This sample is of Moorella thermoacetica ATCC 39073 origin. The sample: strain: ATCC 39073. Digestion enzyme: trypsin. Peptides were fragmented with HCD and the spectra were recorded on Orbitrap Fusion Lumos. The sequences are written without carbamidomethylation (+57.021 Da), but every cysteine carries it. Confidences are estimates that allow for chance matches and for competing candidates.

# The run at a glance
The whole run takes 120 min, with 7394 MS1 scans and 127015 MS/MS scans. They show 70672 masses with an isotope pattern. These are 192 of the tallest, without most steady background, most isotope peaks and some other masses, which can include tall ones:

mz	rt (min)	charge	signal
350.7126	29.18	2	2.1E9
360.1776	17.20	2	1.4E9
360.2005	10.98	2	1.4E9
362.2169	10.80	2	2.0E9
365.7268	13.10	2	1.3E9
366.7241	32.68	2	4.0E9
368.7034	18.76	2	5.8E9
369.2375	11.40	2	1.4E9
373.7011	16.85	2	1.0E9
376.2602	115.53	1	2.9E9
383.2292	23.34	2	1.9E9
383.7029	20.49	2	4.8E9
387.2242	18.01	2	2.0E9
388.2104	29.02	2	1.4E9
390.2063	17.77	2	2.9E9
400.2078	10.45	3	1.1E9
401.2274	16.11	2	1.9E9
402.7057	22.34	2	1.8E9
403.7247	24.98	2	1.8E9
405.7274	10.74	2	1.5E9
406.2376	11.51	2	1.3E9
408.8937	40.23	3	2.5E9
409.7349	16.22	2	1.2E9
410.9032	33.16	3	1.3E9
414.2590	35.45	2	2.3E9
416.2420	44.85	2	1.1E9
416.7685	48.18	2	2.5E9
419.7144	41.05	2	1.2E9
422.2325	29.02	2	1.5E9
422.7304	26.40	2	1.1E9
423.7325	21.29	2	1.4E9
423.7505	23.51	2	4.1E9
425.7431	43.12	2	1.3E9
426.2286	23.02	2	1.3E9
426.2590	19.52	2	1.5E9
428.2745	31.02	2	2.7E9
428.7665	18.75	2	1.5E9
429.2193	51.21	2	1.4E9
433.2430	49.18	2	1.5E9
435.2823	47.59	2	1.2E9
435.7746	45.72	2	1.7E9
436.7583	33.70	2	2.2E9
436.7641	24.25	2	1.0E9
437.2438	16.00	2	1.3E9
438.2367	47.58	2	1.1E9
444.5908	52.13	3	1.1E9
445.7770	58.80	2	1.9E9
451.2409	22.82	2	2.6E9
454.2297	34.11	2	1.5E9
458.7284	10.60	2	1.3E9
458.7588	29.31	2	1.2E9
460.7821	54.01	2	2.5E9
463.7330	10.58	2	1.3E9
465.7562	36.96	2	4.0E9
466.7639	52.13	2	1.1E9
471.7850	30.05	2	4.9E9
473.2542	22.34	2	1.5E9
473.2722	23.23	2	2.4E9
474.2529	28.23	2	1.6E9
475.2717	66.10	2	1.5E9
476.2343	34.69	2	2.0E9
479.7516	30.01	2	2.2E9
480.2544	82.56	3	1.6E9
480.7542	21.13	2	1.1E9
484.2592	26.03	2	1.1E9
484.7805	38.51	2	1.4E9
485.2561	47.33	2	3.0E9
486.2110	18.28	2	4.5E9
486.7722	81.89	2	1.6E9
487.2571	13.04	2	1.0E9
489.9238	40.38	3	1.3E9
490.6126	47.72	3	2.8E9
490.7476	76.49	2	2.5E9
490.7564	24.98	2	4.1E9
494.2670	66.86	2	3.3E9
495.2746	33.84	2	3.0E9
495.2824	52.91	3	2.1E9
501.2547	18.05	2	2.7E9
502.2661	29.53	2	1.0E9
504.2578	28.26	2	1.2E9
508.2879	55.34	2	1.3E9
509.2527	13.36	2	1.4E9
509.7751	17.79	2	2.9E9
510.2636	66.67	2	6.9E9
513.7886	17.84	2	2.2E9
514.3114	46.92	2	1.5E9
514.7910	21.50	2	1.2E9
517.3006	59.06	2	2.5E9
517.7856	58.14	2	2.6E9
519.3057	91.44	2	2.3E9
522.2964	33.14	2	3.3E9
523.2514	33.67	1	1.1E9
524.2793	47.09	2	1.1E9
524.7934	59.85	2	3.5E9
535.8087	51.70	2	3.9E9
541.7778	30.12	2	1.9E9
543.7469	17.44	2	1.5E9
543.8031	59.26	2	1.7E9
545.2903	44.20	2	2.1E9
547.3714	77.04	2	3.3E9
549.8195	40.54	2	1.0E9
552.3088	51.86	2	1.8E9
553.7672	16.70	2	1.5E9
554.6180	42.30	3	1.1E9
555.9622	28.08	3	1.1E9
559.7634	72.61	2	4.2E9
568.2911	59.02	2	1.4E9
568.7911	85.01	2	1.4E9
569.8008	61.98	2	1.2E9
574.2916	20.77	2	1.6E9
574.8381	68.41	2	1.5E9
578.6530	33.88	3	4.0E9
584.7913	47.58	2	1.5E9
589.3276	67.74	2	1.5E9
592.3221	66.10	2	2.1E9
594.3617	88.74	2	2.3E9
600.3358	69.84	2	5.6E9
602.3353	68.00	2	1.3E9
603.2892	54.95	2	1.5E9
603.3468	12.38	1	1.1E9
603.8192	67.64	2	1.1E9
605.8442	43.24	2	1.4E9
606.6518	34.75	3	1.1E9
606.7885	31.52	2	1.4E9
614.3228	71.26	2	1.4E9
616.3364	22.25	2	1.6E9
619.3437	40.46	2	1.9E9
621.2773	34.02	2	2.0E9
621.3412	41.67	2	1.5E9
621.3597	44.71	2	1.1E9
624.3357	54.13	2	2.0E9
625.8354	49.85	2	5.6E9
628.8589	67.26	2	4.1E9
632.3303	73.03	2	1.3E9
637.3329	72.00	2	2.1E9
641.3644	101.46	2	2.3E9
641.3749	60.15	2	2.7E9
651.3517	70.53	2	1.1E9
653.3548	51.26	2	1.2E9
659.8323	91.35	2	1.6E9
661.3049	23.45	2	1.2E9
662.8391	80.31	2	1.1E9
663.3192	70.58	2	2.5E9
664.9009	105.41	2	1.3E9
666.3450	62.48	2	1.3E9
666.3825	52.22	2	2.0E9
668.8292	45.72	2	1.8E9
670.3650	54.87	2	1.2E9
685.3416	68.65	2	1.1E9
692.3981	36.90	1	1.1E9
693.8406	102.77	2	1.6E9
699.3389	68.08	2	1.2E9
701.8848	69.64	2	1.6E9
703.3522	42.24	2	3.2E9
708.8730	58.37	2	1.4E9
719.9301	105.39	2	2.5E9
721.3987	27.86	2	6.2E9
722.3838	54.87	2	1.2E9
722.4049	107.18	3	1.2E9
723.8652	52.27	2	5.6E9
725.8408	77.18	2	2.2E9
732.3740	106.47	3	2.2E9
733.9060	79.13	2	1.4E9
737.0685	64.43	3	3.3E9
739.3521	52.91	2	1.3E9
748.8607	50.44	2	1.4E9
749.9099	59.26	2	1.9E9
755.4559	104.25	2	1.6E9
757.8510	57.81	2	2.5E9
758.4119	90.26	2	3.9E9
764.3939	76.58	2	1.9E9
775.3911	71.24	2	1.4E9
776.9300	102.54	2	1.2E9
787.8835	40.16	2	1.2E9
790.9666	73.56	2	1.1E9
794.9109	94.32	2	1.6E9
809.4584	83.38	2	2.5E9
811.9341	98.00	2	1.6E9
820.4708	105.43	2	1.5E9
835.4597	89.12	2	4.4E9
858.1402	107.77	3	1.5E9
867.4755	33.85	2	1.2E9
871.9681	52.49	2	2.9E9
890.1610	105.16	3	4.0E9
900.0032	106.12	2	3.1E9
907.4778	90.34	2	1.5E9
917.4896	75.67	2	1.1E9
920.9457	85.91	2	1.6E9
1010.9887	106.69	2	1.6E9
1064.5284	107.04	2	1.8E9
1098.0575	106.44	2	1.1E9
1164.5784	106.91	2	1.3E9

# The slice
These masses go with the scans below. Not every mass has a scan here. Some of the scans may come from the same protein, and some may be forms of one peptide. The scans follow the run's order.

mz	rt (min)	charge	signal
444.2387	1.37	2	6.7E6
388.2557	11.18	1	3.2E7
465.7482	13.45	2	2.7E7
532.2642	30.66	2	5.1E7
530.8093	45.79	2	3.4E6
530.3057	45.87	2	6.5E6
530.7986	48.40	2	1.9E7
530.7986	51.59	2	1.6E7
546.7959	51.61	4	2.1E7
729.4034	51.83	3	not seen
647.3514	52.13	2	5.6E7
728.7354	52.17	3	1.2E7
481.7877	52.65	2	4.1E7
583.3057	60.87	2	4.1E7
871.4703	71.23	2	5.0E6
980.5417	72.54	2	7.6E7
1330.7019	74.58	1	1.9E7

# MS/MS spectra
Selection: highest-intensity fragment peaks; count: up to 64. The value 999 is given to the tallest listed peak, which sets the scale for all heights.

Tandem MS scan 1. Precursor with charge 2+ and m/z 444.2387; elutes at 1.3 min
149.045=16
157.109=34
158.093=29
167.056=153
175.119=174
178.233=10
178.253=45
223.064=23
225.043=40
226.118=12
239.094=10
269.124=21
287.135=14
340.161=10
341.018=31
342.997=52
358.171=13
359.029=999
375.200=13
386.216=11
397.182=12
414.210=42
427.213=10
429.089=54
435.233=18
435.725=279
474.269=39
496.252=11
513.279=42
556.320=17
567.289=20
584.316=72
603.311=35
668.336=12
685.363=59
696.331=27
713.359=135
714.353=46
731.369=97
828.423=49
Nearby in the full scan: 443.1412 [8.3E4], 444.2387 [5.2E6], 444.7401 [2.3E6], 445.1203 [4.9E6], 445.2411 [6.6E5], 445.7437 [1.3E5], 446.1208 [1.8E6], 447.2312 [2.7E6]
Proposed peptide: RQEVAER
Confidence: 99%
Source protein: Transcription elongation factor GreA (greA, Q2RM50)
Explained peaks:
175.119 y1
375.200 y3
474.269 y4
603.311 y5
731.369 y6
414.210 b3
513.279 b4
584.316 b5
713.359 b6
157.109 y1-H2O
158.093 y1-NH3
287.135 y2-NH3
358.171 y3-NH3
397.182 b3-NH3
496.252 b4-NH3
567.289 b5-NH3
696.331 b6-NH3
386.216 a3
556.320 a5
685.363 a6
435.233 parent-H2O++
435.725 parent-NH3++

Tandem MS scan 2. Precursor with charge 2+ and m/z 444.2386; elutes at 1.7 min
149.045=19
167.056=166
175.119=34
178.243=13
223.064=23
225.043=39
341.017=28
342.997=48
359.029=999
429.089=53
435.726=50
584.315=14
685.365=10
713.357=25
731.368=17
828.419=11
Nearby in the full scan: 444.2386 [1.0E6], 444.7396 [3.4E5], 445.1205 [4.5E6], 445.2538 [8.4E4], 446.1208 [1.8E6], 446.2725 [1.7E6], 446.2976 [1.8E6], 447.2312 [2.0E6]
Same precursor as scan 1 and at about the same time. Recurring here: that scan's b5, b6, y1 and y6.
Proposed peptide: RQEVAER
Confidence: 90%
Source protein: Transcription elongation factor GreA (greA, Q2RM50)
Explained peaks:
175.119 y1
731.368 y6
584.315 b5
713.357 b6
685.365 a6
435.726 parent-NH3++

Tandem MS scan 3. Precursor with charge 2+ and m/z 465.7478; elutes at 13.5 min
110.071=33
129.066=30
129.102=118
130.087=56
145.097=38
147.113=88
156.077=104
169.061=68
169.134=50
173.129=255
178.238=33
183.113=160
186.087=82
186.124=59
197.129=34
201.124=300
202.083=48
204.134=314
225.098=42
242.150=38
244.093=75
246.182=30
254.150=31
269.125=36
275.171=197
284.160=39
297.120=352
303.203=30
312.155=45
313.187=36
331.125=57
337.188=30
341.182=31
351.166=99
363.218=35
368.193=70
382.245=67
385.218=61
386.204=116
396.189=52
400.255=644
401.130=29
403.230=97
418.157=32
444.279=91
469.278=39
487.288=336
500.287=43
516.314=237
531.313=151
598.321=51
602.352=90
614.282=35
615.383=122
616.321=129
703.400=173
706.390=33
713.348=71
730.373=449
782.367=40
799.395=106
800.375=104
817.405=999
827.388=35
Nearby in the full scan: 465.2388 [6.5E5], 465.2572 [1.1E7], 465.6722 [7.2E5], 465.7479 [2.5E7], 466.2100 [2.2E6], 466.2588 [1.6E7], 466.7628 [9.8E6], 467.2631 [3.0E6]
Proposed peptide: ISNESPVGK
Confidence: 99%
Source protein: Transcription elongation factor GreA (greA, Q2RM50)
Explained peaks:
147.113 y1
204.134 y2
303.203 y3
400.255 y4
487.288 y5
730.373 y7
817.405 y8
201.124 b2
129.102 y1-H2O
130.087 y1-NH3
186.124 y2-H2O
382.245 y4-H2O
469.278 y5-H2O
598.321 y6-H2O
713.348 y7-NH3
799.395 y8-H2O
800.375 y8-NH3
183.113 b2-H2O
173.129 a2
169.134 internal-PV-CO
197.129 internal-PV
202.083 internal-SN
244.093 internal-NE
254.150 internal-PVG
284.160 internal-SPV
331.125 internal-SNE
341.182 internal-SPVG
418.157 internal-SNES
Probable second peptide in the scan: EGQVLQAGK (2+), giving y3 275.171, y4 403.230, y5 516.314, y6 615.383

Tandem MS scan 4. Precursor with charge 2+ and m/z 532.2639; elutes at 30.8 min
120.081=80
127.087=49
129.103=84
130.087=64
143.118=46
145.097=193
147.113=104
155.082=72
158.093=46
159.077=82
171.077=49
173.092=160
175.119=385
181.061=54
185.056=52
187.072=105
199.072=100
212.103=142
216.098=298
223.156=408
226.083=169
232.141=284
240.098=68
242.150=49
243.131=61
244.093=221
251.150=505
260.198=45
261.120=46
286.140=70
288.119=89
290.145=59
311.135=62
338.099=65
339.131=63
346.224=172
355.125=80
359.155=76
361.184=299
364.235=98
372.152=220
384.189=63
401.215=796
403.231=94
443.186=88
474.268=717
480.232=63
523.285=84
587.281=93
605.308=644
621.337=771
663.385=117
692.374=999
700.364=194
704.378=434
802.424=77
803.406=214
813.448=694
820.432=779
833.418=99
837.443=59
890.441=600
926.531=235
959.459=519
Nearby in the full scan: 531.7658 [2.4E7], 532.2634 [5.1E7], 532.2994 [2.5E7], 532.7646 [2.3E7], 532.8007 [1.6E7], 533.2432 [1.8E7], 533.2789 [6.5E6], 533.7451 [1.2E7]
Proposed peptide: NEQAFIEGR
Confidence: 99%
Source protein: Transcription elongation factor GreA (greA, Q2RM50)
Explained peaks:
175.119 y1
232.141 y2
361.184 y3
474.268 y4
621.337 y5
692.374 y6
820.432 y7
244.093 b2
372.152 b3
443.186 b4
158.093 y1-NH3
802.424 y7-H2O
803.406 y7-NH3
226.083 b2-H2O
355.125 b3-NH3
216.098 a2
159.077 internal-EG-CO
187.072 internal-EG
120.081 Imm-F
Probable second peptide in the scan: ATGEVMAIDR (2+), giving b2 173.092, y2 290.145, b4 359.155, y3 403.231, y5 605.308, y6 704.378, y7 833.418, y8 890.441

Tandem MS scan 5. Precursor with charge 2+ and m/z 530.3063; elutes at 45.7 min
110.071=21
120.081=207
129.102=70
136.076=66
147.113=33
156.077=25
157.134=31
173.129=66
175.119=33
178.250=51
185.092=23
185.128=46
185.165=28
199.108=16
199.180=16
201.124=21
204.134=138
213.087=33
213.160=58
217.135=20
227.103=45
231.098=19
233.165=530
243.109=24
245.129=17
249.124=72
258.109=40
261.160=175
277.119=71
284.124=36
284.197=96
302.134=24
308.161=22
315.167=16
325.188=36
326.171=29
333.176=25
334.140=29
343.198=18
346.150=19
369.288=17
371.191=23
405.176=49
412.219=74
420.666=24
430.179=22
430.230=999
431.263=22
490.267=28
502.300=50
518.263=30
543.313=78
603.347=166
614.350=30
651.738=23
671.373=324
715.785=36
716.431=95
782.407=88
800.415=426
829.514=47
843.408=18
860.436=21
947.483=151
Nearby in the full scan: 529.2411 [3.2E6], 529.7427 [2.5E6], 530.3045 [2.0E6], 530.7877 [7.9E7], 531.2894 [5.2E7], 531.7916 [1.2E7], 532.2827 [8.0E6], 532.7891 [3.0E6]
Proposed peptide: ETLLTANGLK
Confidence: 99%
Source protein: Transcription elongation factor GreA (greA, Q2RM50)
Explained peaks:
147.113 y1
431.263 y4
502.300 y5
603.347 y6
716.431 y7
829.514 y8
231.098 b2
800.415 b8
129.102 y1-H2O
213.087 b2-H2O
326.171 b3-H2O
782.407 b8-H2O
Probable second peptide in the scan: IFEGAIPEGK (2+), giving y2 204.134, b2 261.160, y3 333.176, y4 430.230, b5 518.263, y5 543.313, y6 614.350, y7 671.373, y9 947.483

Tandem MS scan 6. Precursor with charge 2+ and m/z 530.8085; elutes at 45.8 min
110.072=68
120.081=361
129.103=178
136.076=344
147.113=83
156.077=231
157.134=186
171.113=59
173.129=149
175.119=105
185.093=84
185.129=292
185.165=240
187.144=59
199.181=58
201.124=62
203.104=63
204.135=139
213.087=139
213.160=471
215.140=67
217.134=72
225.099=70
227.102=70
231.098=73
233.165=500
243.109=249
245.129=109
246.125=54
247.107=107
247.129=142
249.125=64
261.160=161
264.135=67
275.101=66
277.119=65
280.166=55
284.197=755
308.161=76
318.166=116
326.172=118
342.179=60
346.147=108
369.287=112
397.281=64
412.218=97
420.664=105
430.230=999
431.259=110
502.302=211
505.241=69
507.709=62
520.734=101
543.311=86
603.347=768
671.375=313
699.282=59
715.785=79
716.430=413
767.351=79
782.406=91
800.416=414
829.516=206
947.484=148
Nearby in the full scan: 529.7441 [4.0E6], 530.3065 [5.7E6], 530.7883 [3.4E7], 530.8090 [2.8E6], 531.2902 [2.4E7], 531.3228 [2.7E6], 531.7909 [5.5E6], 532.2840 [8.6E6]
Proposed peptide: ETLLTANGLK selected as M+1
Confidence: 99%
Source protein: Transcription elongation factor GreA (greA, Q2RM50)
Explained peaks:
147.113 y1
431.259 y4
502.302 y5
603.347 y6
716.430 y7
829.516 y8
231.098 b2
800.416 b8
129.103 y1-H2O
213.087 b2-H2O
326.172 b3-H2O
782.406 b8-H2O
203.104 a2
243.109 internal-ANG

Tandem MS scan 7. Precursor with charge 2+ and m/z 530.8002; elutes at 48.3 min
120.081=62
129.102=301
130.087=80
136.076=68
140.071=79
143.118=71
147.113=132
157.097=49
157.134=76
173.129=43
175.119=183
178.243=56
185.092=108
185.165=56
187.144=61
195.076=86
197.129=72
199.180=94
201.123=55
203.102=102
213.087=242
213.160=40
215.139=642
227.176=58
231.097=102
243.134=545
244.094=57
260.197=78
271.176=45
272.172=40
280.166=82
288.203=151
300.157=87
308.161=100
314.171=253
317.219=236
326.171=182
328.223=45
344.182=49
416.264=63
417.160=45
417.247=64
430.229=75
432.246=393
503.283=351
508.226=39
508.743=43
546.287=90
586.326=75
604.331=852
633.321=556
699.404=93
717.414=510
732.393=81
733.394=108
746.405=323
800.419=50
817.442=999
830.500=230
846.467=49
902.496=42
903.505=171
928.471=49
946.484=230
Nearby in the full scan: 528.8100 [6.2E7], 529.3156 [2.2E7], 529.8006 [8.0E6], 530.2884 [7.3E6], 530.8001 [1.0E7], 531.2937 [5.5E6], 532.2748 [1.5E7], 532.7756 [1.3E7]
Compared with scan 5, the neutral mass is about 0.99 Da heavier. Shared peaks include scan 5's b2 and y1. Shifted by that mass: scan 5's y4 to 432.246, y5 to 503.283, y6 to 604.331, y7 to 717.414, y8 to 830.500.
Proposed peptide: ETLLTAN[+0.9840]GLK
Confidence: 99%
Source protein: Transcription elongation factor GreA (greA, Q2RM50)
Explained peaks:
147.113 y1
260.197 y2
317.219 y3
432.246 y4
503.283 y5
604.331 y6
717.414 y7
830.500 y8
231.097 b2
344.182 b3
129.102 y1-H2O
130.087 y1-NH3
699.404 y7-H2O
213.087 b2-H2O
326.171 b3-H2O
203.102 a2
244.094 internal-AN[+0.9840]G
328.223 internal-TLL

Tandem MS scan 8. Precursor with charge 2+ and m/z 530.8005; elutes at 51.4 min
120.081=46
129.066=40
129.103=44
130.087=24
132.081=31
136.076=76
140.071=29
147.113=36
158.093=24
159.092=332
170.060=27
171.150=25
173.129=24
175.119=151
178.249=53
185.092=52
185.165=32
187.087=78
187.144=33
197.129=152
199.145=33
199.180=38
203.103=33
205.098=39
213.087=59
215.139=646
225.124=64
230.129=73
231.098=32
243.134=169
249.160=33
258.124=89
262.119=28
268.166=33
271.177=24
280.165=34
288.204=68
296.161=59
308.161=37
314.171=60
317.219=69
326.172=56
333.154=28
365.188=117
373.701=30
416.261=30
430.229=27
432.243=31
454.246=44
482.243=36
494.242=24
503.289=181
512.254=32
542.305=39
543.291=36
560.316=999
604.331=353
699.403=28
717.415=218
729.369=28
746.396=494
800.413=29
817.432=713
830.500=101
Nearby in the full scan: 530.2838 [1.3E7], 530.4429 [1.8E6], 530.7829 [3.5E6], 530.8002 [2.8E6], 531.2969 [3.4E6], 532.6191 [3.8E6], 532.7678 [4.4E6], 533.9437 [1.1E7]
The same precursor as scan 7, but 3 min later. Shared peaks include that scan's b2, y1, y3, y4, y6, y7 and y8.
Proposed peptide: ETLLTAN[+0.9840]GLK
Confidence: 99%
Source protein: Transcription elongation factor GreA (greA, Q2RM50)
Explained peaks:
147.113 y1
317.219 y3
432.243 y4
604.331 y6
717.415 y7
830.500 y8
231.098 b2
129.103 y1-H2O
130.087 y1-NH3
699.403 y7-H2O
213.087 b2-H2O
326.172 b3-H2O
203.103 a2

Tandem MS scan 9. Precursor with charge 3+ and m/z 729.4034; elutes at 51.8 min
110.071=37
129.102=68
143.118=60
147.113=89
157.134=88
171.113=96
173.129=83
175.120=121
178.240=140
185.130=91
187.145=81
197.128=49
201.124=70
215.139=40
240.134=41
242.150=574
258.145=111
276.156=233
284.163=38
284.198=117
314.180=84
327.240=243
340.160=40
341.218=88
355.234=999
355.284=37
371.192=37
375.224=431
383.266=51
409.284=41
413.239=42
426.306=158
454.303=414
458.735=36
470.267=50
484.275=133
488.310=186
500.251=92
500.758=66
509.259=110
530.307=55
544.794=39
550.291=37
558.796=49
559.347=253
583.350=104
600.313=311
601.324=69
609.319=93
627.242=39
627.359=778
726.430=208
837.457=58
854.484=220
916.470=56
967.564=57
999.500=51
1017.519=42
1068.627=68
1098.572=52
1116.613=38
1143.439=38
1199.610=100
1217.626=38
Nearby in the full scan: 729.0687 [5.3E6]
Proposed peptide: ALLGHHTGETVTIQVPAGNLR selected as M+2
Confidence: 99%
Source protein: Transcription elongation factor GreA (greA, Q2RM50)
Explained peaks:
175.120 y1
530.307 y5
627.359 y6
314.180 y6++
726.430 y7
854.484 y8
967.564 y9
1068.627 y10
185.130 b2
355.234 b4
916.470 b9
458.735 b9++
1017.519 b10
509.259 b10++
558.796 b11++
1217.626 b12
609.319 b12++
837.457 y8-NH3
999.500 b10-H2O
500.251 b10-H2O++
1098.572 b11-H2O
1199.610 b12-H2O
600.313 b12-H2O++
157.134 a2
327.240 a4
143.118 internal-LG-CO
171.113 internal-LG
173.129 internal-TV-CO
187.145 internal-TI-CO
197.128 internal-VP
201.124 internal-TV
215.139 internal-TI
242.150 internal-IQ
284.198 internal-LLG
340.160 internal-PAGN
341.218 internal-IQV
110.071 Imm-H

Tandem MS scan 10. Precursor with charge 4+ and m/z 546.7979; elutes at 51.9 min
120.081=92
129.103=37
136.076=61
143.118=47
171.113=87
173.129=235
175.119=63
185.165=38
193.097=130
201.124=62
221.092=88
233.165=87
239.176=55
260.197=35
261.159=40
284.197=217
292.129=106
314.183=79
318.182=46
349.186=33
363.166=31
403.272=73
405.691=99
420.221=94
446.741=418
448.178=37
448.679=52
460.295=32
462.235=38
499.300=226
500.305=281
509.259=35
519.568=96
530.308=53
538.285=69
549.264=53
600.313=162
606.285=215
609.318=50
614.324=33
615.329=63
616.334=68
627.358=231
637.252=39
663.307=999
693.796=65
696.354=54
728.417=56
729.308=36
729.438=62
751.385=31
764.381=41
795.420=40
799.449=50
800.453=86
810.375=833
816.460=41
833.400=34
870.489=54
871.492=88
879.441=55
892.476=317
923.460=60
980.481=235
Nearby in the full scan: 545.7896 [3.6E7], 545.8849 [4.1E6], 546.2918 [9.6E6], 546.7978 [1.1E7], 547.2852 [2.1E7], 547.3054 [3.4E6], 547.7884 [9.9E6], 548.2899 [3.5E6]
Proposed peptide: ALLGHHTGETVTIQVPAGNLR
Confidence: 55%
Other possibilities: none of these (45%)
Source protein: Transcription elongation factor GreA (greA, Q2RM50), if the peptide is right
Explained peaks:
175.119 y1
530.308 y5
627.358 y6
314.183 y6++
509.259 b10++
609.318 b12++
600.313 b12-H2O++

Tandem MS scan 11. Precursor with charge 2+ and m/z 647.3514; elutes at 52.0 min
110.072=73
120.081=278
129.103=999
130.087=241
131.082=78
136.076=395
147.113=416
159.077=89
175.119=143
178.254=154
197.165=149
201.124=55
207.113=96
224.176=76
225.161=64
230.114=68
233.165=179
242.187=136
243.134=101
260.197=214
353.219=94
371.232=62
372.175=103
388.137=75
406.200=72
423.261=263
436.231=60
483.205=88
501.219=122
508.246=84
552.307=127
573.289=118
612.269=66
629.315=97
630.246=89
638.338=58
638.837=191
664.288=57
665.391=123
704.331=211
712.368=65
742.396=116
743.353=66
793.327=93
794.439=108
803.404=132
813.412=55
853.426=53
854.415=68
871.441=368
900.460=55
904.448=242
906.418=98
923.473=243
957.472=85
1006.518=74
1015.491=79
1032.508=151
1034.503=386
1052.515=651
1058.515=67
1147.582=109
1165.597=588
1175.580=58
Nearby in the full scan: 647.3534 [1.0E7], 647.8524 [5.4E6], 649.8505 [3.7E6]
Proposed peptide: KLEEELEYLK
Confidence: 99%
Source protein: Transcription elongation factor GreA (greA, Q2RM50)
Explained peaks:
147.113 y1
260.197 y2
423.261 y3
552.307 y4
665.391 y5
794.439 y6
923.473 y7
1052.515 y8
1165.597 y9
242.187 b2
371.232 b3
629.315 b5
742.396 b6
871.441 b7
436.231 b7++
1034.503 b8
1147.582 b9
129.103 y1-H2O
130.087 y1-NH3
224.176 b2-H2O
225.161 b2-NH3
353.219 b3-H2O
853.426 b7-H2O
854.415 b7-NH3
638.338 parent-H2O++
638.837 parent-NH3++
243.134 internal-LE
372.175 internal-LEE
388.137 internal-EEE
406.200 internal-LEY
501.219 internal-LEEE
136.076 Imm-Y

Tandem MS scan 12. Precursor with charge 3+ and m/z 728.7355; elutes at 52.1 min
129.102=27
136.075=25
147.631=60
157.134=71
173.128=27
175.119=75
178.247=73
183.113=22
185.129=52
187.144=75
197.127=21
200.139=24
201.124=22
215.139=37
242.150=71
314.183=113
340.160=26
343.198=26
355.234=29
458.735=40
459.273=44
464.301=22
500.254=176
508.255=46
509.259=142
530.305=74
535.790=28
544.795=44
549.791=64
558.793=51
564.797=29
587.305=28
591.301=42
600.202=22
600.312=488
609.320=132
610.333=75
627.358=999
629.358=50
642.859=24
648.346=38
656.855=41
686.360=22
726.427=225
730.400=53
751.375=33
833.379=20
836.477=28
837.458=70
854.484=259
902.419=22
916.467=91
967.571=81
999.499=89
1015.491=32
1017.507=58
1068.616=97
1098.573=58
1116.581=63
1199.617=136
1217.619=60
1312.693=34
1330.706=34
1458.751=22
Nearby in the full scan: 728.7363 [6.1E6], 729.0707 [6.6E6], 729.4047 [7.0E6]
Proposed peptide: ALLGHHTGETVTIQVPAGNLR
Confidence: 99%
Source protein: Transcription elongation factor GreA (greA, Q2RM50)
Explained peaks:
175.119 y1
459.273 y4
530.305 y5
627.358 y6
314.183 y6++
726.427 y7
854.484 y8
967.571 y9
1068.616 y10
185.129 b2
355.234 b4
629.358 b6
730.400 b7
916.467 b9
458.735 b9++
1017.507 b10
509.259 b10++
1116.581 b11
558.793 b11++
1217.619 b12
609.320 b12++
1330.706 b13
610.333 y6-NH3
837.458 y8-NH3
999.499 b10-H2O
500.254 b10-H2O++
1098.573 b11-H2O
549.791 b11-H2O++
1199.617 b12-H2O
600.312 b12-H2O++
1312.693 b13-H2O
656.855 b13-H2O++
157.134 a2
173.128 internal-TV-CO
183.113 internal-TV-H2O
187.144 internal-TI-CO
197.127 internal-VP
201.124 internal-TV
215.139 internal-TI
242.150 internal-IQ
340.160 internal-PAGN
343.198 internal-TIQ

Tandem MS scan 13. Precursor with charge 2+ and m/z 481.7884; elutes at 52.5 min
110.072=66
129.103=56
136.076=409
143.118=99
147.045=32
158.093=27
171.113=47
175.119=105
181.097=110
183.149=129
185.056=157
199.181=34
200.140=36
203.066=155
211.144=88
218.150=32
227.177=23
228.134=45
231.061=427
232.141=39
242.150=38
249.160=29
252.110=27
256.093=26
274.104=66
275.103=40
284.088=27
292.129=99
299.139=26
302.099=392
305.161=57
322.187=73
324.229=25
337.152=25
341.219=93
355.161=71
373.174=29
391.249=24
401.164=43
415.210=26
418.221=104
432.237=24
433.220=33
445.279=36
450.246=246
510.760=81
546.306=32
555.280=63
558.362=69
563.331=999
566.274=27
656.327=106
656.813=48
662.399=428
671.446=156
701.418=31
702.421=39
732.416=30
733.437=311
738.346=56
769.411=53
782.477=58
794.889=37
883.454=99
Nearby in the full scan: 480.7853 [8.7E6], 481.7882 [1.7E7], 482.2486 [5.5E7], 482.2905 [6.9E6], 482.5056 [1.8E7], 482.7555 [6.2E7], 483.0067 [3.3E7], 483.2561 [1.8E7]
Proposed peptide: YQILNIAK
Confidence: 90%
Source protein: Transcription elongation factor GreA (greA, Q2RM50)
Explained peaks:
218.150 y2
445.279 y4
558.362 y5
671.446 y6
292.129 b2
129.103 y1-H2O
200.140 y2-H2O
782.477 y7-NH3
275.103 b2-NH3
136.076 Imm-Y
Probable second peptide in the scan: DDAVIQFR (2+), giving y1 175.119, b2 231.061, b3 302.099, y2 322.187, b4 401.164, y3 450.246, y4 563.331, y5 662.399, y6 733.437

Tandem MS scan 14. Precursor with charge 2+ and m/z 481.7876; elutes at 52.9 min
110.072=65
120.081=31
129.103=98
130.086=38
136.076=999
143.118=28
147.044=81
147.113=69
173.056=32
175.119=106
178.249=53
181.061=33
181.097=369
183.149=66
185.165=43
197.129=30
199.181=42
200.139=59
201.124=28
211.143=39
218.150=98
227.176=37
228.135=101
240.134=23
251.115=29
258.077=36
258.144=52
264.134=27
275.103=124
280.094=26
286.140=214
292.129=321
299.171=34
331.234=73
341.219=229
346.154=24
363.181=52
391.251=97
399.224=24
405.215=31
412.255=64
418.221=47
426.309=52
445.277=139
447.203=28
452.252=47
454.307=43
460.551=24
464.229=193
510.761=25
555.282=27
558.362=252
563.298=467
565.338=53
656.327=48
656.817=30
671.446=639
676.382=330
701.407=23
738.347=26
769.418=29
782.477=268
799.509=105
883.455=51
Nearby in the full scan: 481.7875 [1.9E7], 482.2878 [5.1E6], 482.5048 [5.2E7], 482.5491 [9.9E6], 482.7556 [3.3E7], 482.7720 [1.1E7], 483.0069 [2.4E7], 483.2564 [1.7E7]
The same precursor as scan 13 and at about the same time. The peaks in common include scan 13's b2, y2, y4, y5 and y6.
Proposed peptide: YQILNIAK
Confidence: 99%
Source protein: Transcription elongation factor GreA (greA, Q2RM50)
Explained peaks:
147.113 y1
218.150 y2
331.234 y3
445.277 y4
558.362 y5
671.446 y6
799.509 y7
292.129 b2
405.215 b3
129.103 y1-H2O
130.086 y1-NH3
200.139 y2-H2O
201.124 y2-NH3
782.477 y7-NH3
275.103 b2-NH3
264.134 a2
199.181 internal-IL-CO
227.176 internal-IL
228.135 internal-LN
299.171 internal-NIA
341.219 internal-ILN
412.255 internal-LNIA
454.307 internal-ILNI
136.076 Imm-Y
Probable second peptide in the scan: KPLLYYEHNITHWGR (4+), giving y1 175.119, y3 418.221, y4 555.282, y5 656.327, y7 883.455

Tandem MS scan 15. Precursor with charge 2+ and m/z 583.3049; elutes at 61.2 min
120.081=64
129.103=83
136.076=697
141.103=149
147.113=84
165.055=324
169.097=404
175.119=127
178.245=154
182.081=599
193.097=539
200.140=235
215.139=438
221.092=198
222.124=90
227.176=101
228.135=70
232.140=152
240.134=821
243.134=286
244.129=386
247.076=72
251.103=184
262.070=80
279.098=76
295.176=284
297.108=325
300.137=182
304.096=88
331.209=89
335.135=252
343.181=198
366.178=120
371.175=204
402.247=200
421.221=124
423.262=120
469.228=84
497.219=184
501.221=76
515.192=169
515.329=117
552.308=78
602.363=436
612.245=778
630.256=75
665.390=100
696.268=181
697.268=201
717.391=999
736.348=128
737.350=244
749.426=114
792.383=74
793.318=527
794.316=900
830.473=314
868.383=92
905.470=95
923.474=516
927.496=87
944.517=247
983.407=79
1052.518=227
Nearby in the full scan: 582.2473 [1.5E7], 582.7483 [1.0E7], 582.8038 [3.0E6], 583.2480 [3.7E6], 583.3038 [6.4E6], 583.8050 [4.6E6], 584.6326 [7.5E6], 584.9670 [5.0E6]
Relative to scan 11, this peptide measures about 128.09 Da lighter. The peaks in common include scan 11's y1, y3, y4, y5, y7 and y8. Shifted by that mass: that scan's b3 to 243.134 (b2 here), b5 to 501.221 (b4 here).
Proposed peptide: LEEELEYLK
Confidence: 95%
Source protein: Transcription elongation factor GreA (greA, Q2RM50)
Explained peaks:
147.113 y1
423.262 y3
552.308 y4
665.390 y5
923.474 y7
1052.518 y8
243.134 b2
501.221 b4
129.103 y1-H2O
905.470 y7-H2O
215.139 a2
136.076 Imm-Y
Probable second peptide in the scan: GYNIDSLAVGR (2+), giving y1 175.119, b2 221.092, y2 232.140, y3 331.209, b3 335.135, y4 402.247, y5 515.329, y6 602.363, y7 717.391, y8 830.473, y9 944.517

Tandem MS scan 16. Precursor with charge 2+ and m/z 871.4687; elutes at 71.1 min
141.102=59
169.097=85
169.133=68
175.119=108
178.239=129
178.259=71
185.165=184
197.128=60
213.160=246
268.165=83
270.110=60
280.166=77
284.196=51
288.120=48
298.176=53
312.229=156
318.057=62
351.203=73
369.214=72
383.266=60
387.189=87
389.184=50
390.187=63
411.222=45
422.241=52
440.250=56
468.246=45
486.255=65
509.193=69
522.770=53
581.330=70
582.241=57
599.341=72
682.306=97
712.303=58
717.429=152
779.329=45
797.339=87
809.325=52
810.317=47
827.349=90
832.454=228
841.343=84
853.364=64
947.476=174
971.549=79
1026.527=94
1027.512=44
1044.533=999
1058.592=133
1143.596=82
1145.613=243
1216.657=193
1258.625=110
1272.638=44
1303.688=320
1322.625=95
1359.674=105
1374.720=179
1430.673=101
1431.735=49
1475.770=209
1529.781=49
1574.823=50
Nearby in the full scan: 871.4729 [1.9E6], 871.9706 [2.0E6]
Proposed peptide: VIVASEVPDDVVSLGSR
Confidence: 99%
Source protein: Transcription elongation factor GreA (greA, Q2RM50)
Explained peaks:
175.119 y1
717.429 y7
832.454 y8
947.476 y9
1044.533 y10
522.770 y10++
1143.596 y11
1272.638 y12
1359.674 y13
1529.781 y15
213.160 b2
312.229 b3
383.266 b4
599.341 b6
1026.527 y10-H2O
1027.512 y10-NH3
581.330 b6-H2O
185.165 a2
169.133 internal-VP-CO
197.128 internal-VP
270.110 internal-ASE-H2O
284.196 internal-IVA
288.120 internal-ASE
387.189 internal-VASE
Probable second peptide in the scan: APVTASASSTPSVIIGER (2+), giving b2 169.097, b3 268.165, b4 369.214, b5 440.250, y9 971.549, y10 1058.592, y11 1145.613, y12 1216.657, y13 1303.688, y14 1374.720, y15 1475.770

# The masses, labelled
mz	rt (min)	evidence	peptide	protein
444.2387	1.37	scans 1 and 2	RQEVAER	greA
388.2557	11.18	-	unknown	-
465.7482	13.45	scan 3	ISNESPVGK	greA
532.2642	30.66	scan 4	NEQAFIEGR	greA
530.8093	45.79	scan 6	ETLLTANGLK selected as M+1	greA
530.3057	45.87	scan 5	ETLLTANGLK	greA
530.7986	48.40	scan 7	ETLLTAN[+0.9840]GLK	greA
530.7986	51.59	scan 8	ETLLTAN[+0.9840]GLK	greA
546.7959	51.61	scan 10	ALLGHHTGETVTIQVPAGNLR (uncertain)	greA, if the peptide is right
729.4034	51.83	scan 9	ALLGHHTGETVTIQVPAGNLR selected as M+2	greA
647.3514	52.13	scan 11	KLEEELEYLK	greA
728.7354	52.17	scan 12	ALLGHHTGETVTIQVPAGNLR	greA
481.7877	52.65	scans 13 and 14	YQILNIAK	greA
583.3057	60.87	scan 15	LEEELEYLK	greA
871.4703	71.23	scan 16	VIVASEVPDDVVSLGSR	greA
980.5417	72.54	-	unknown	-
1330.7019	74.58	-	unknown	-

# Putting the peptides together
- Scans 1, 2, 3, 4, 5, 6, 7, 8, 9, 11, 12, 13, 14, 15 and 16: 9 peptides of Transcription elongation factor GreA (greA, Q2RM50). These scans cover residues 5-24, 28-34, 55-63, 76-92 and 121-158 of its 160 residues. Scan 10 may belong here too.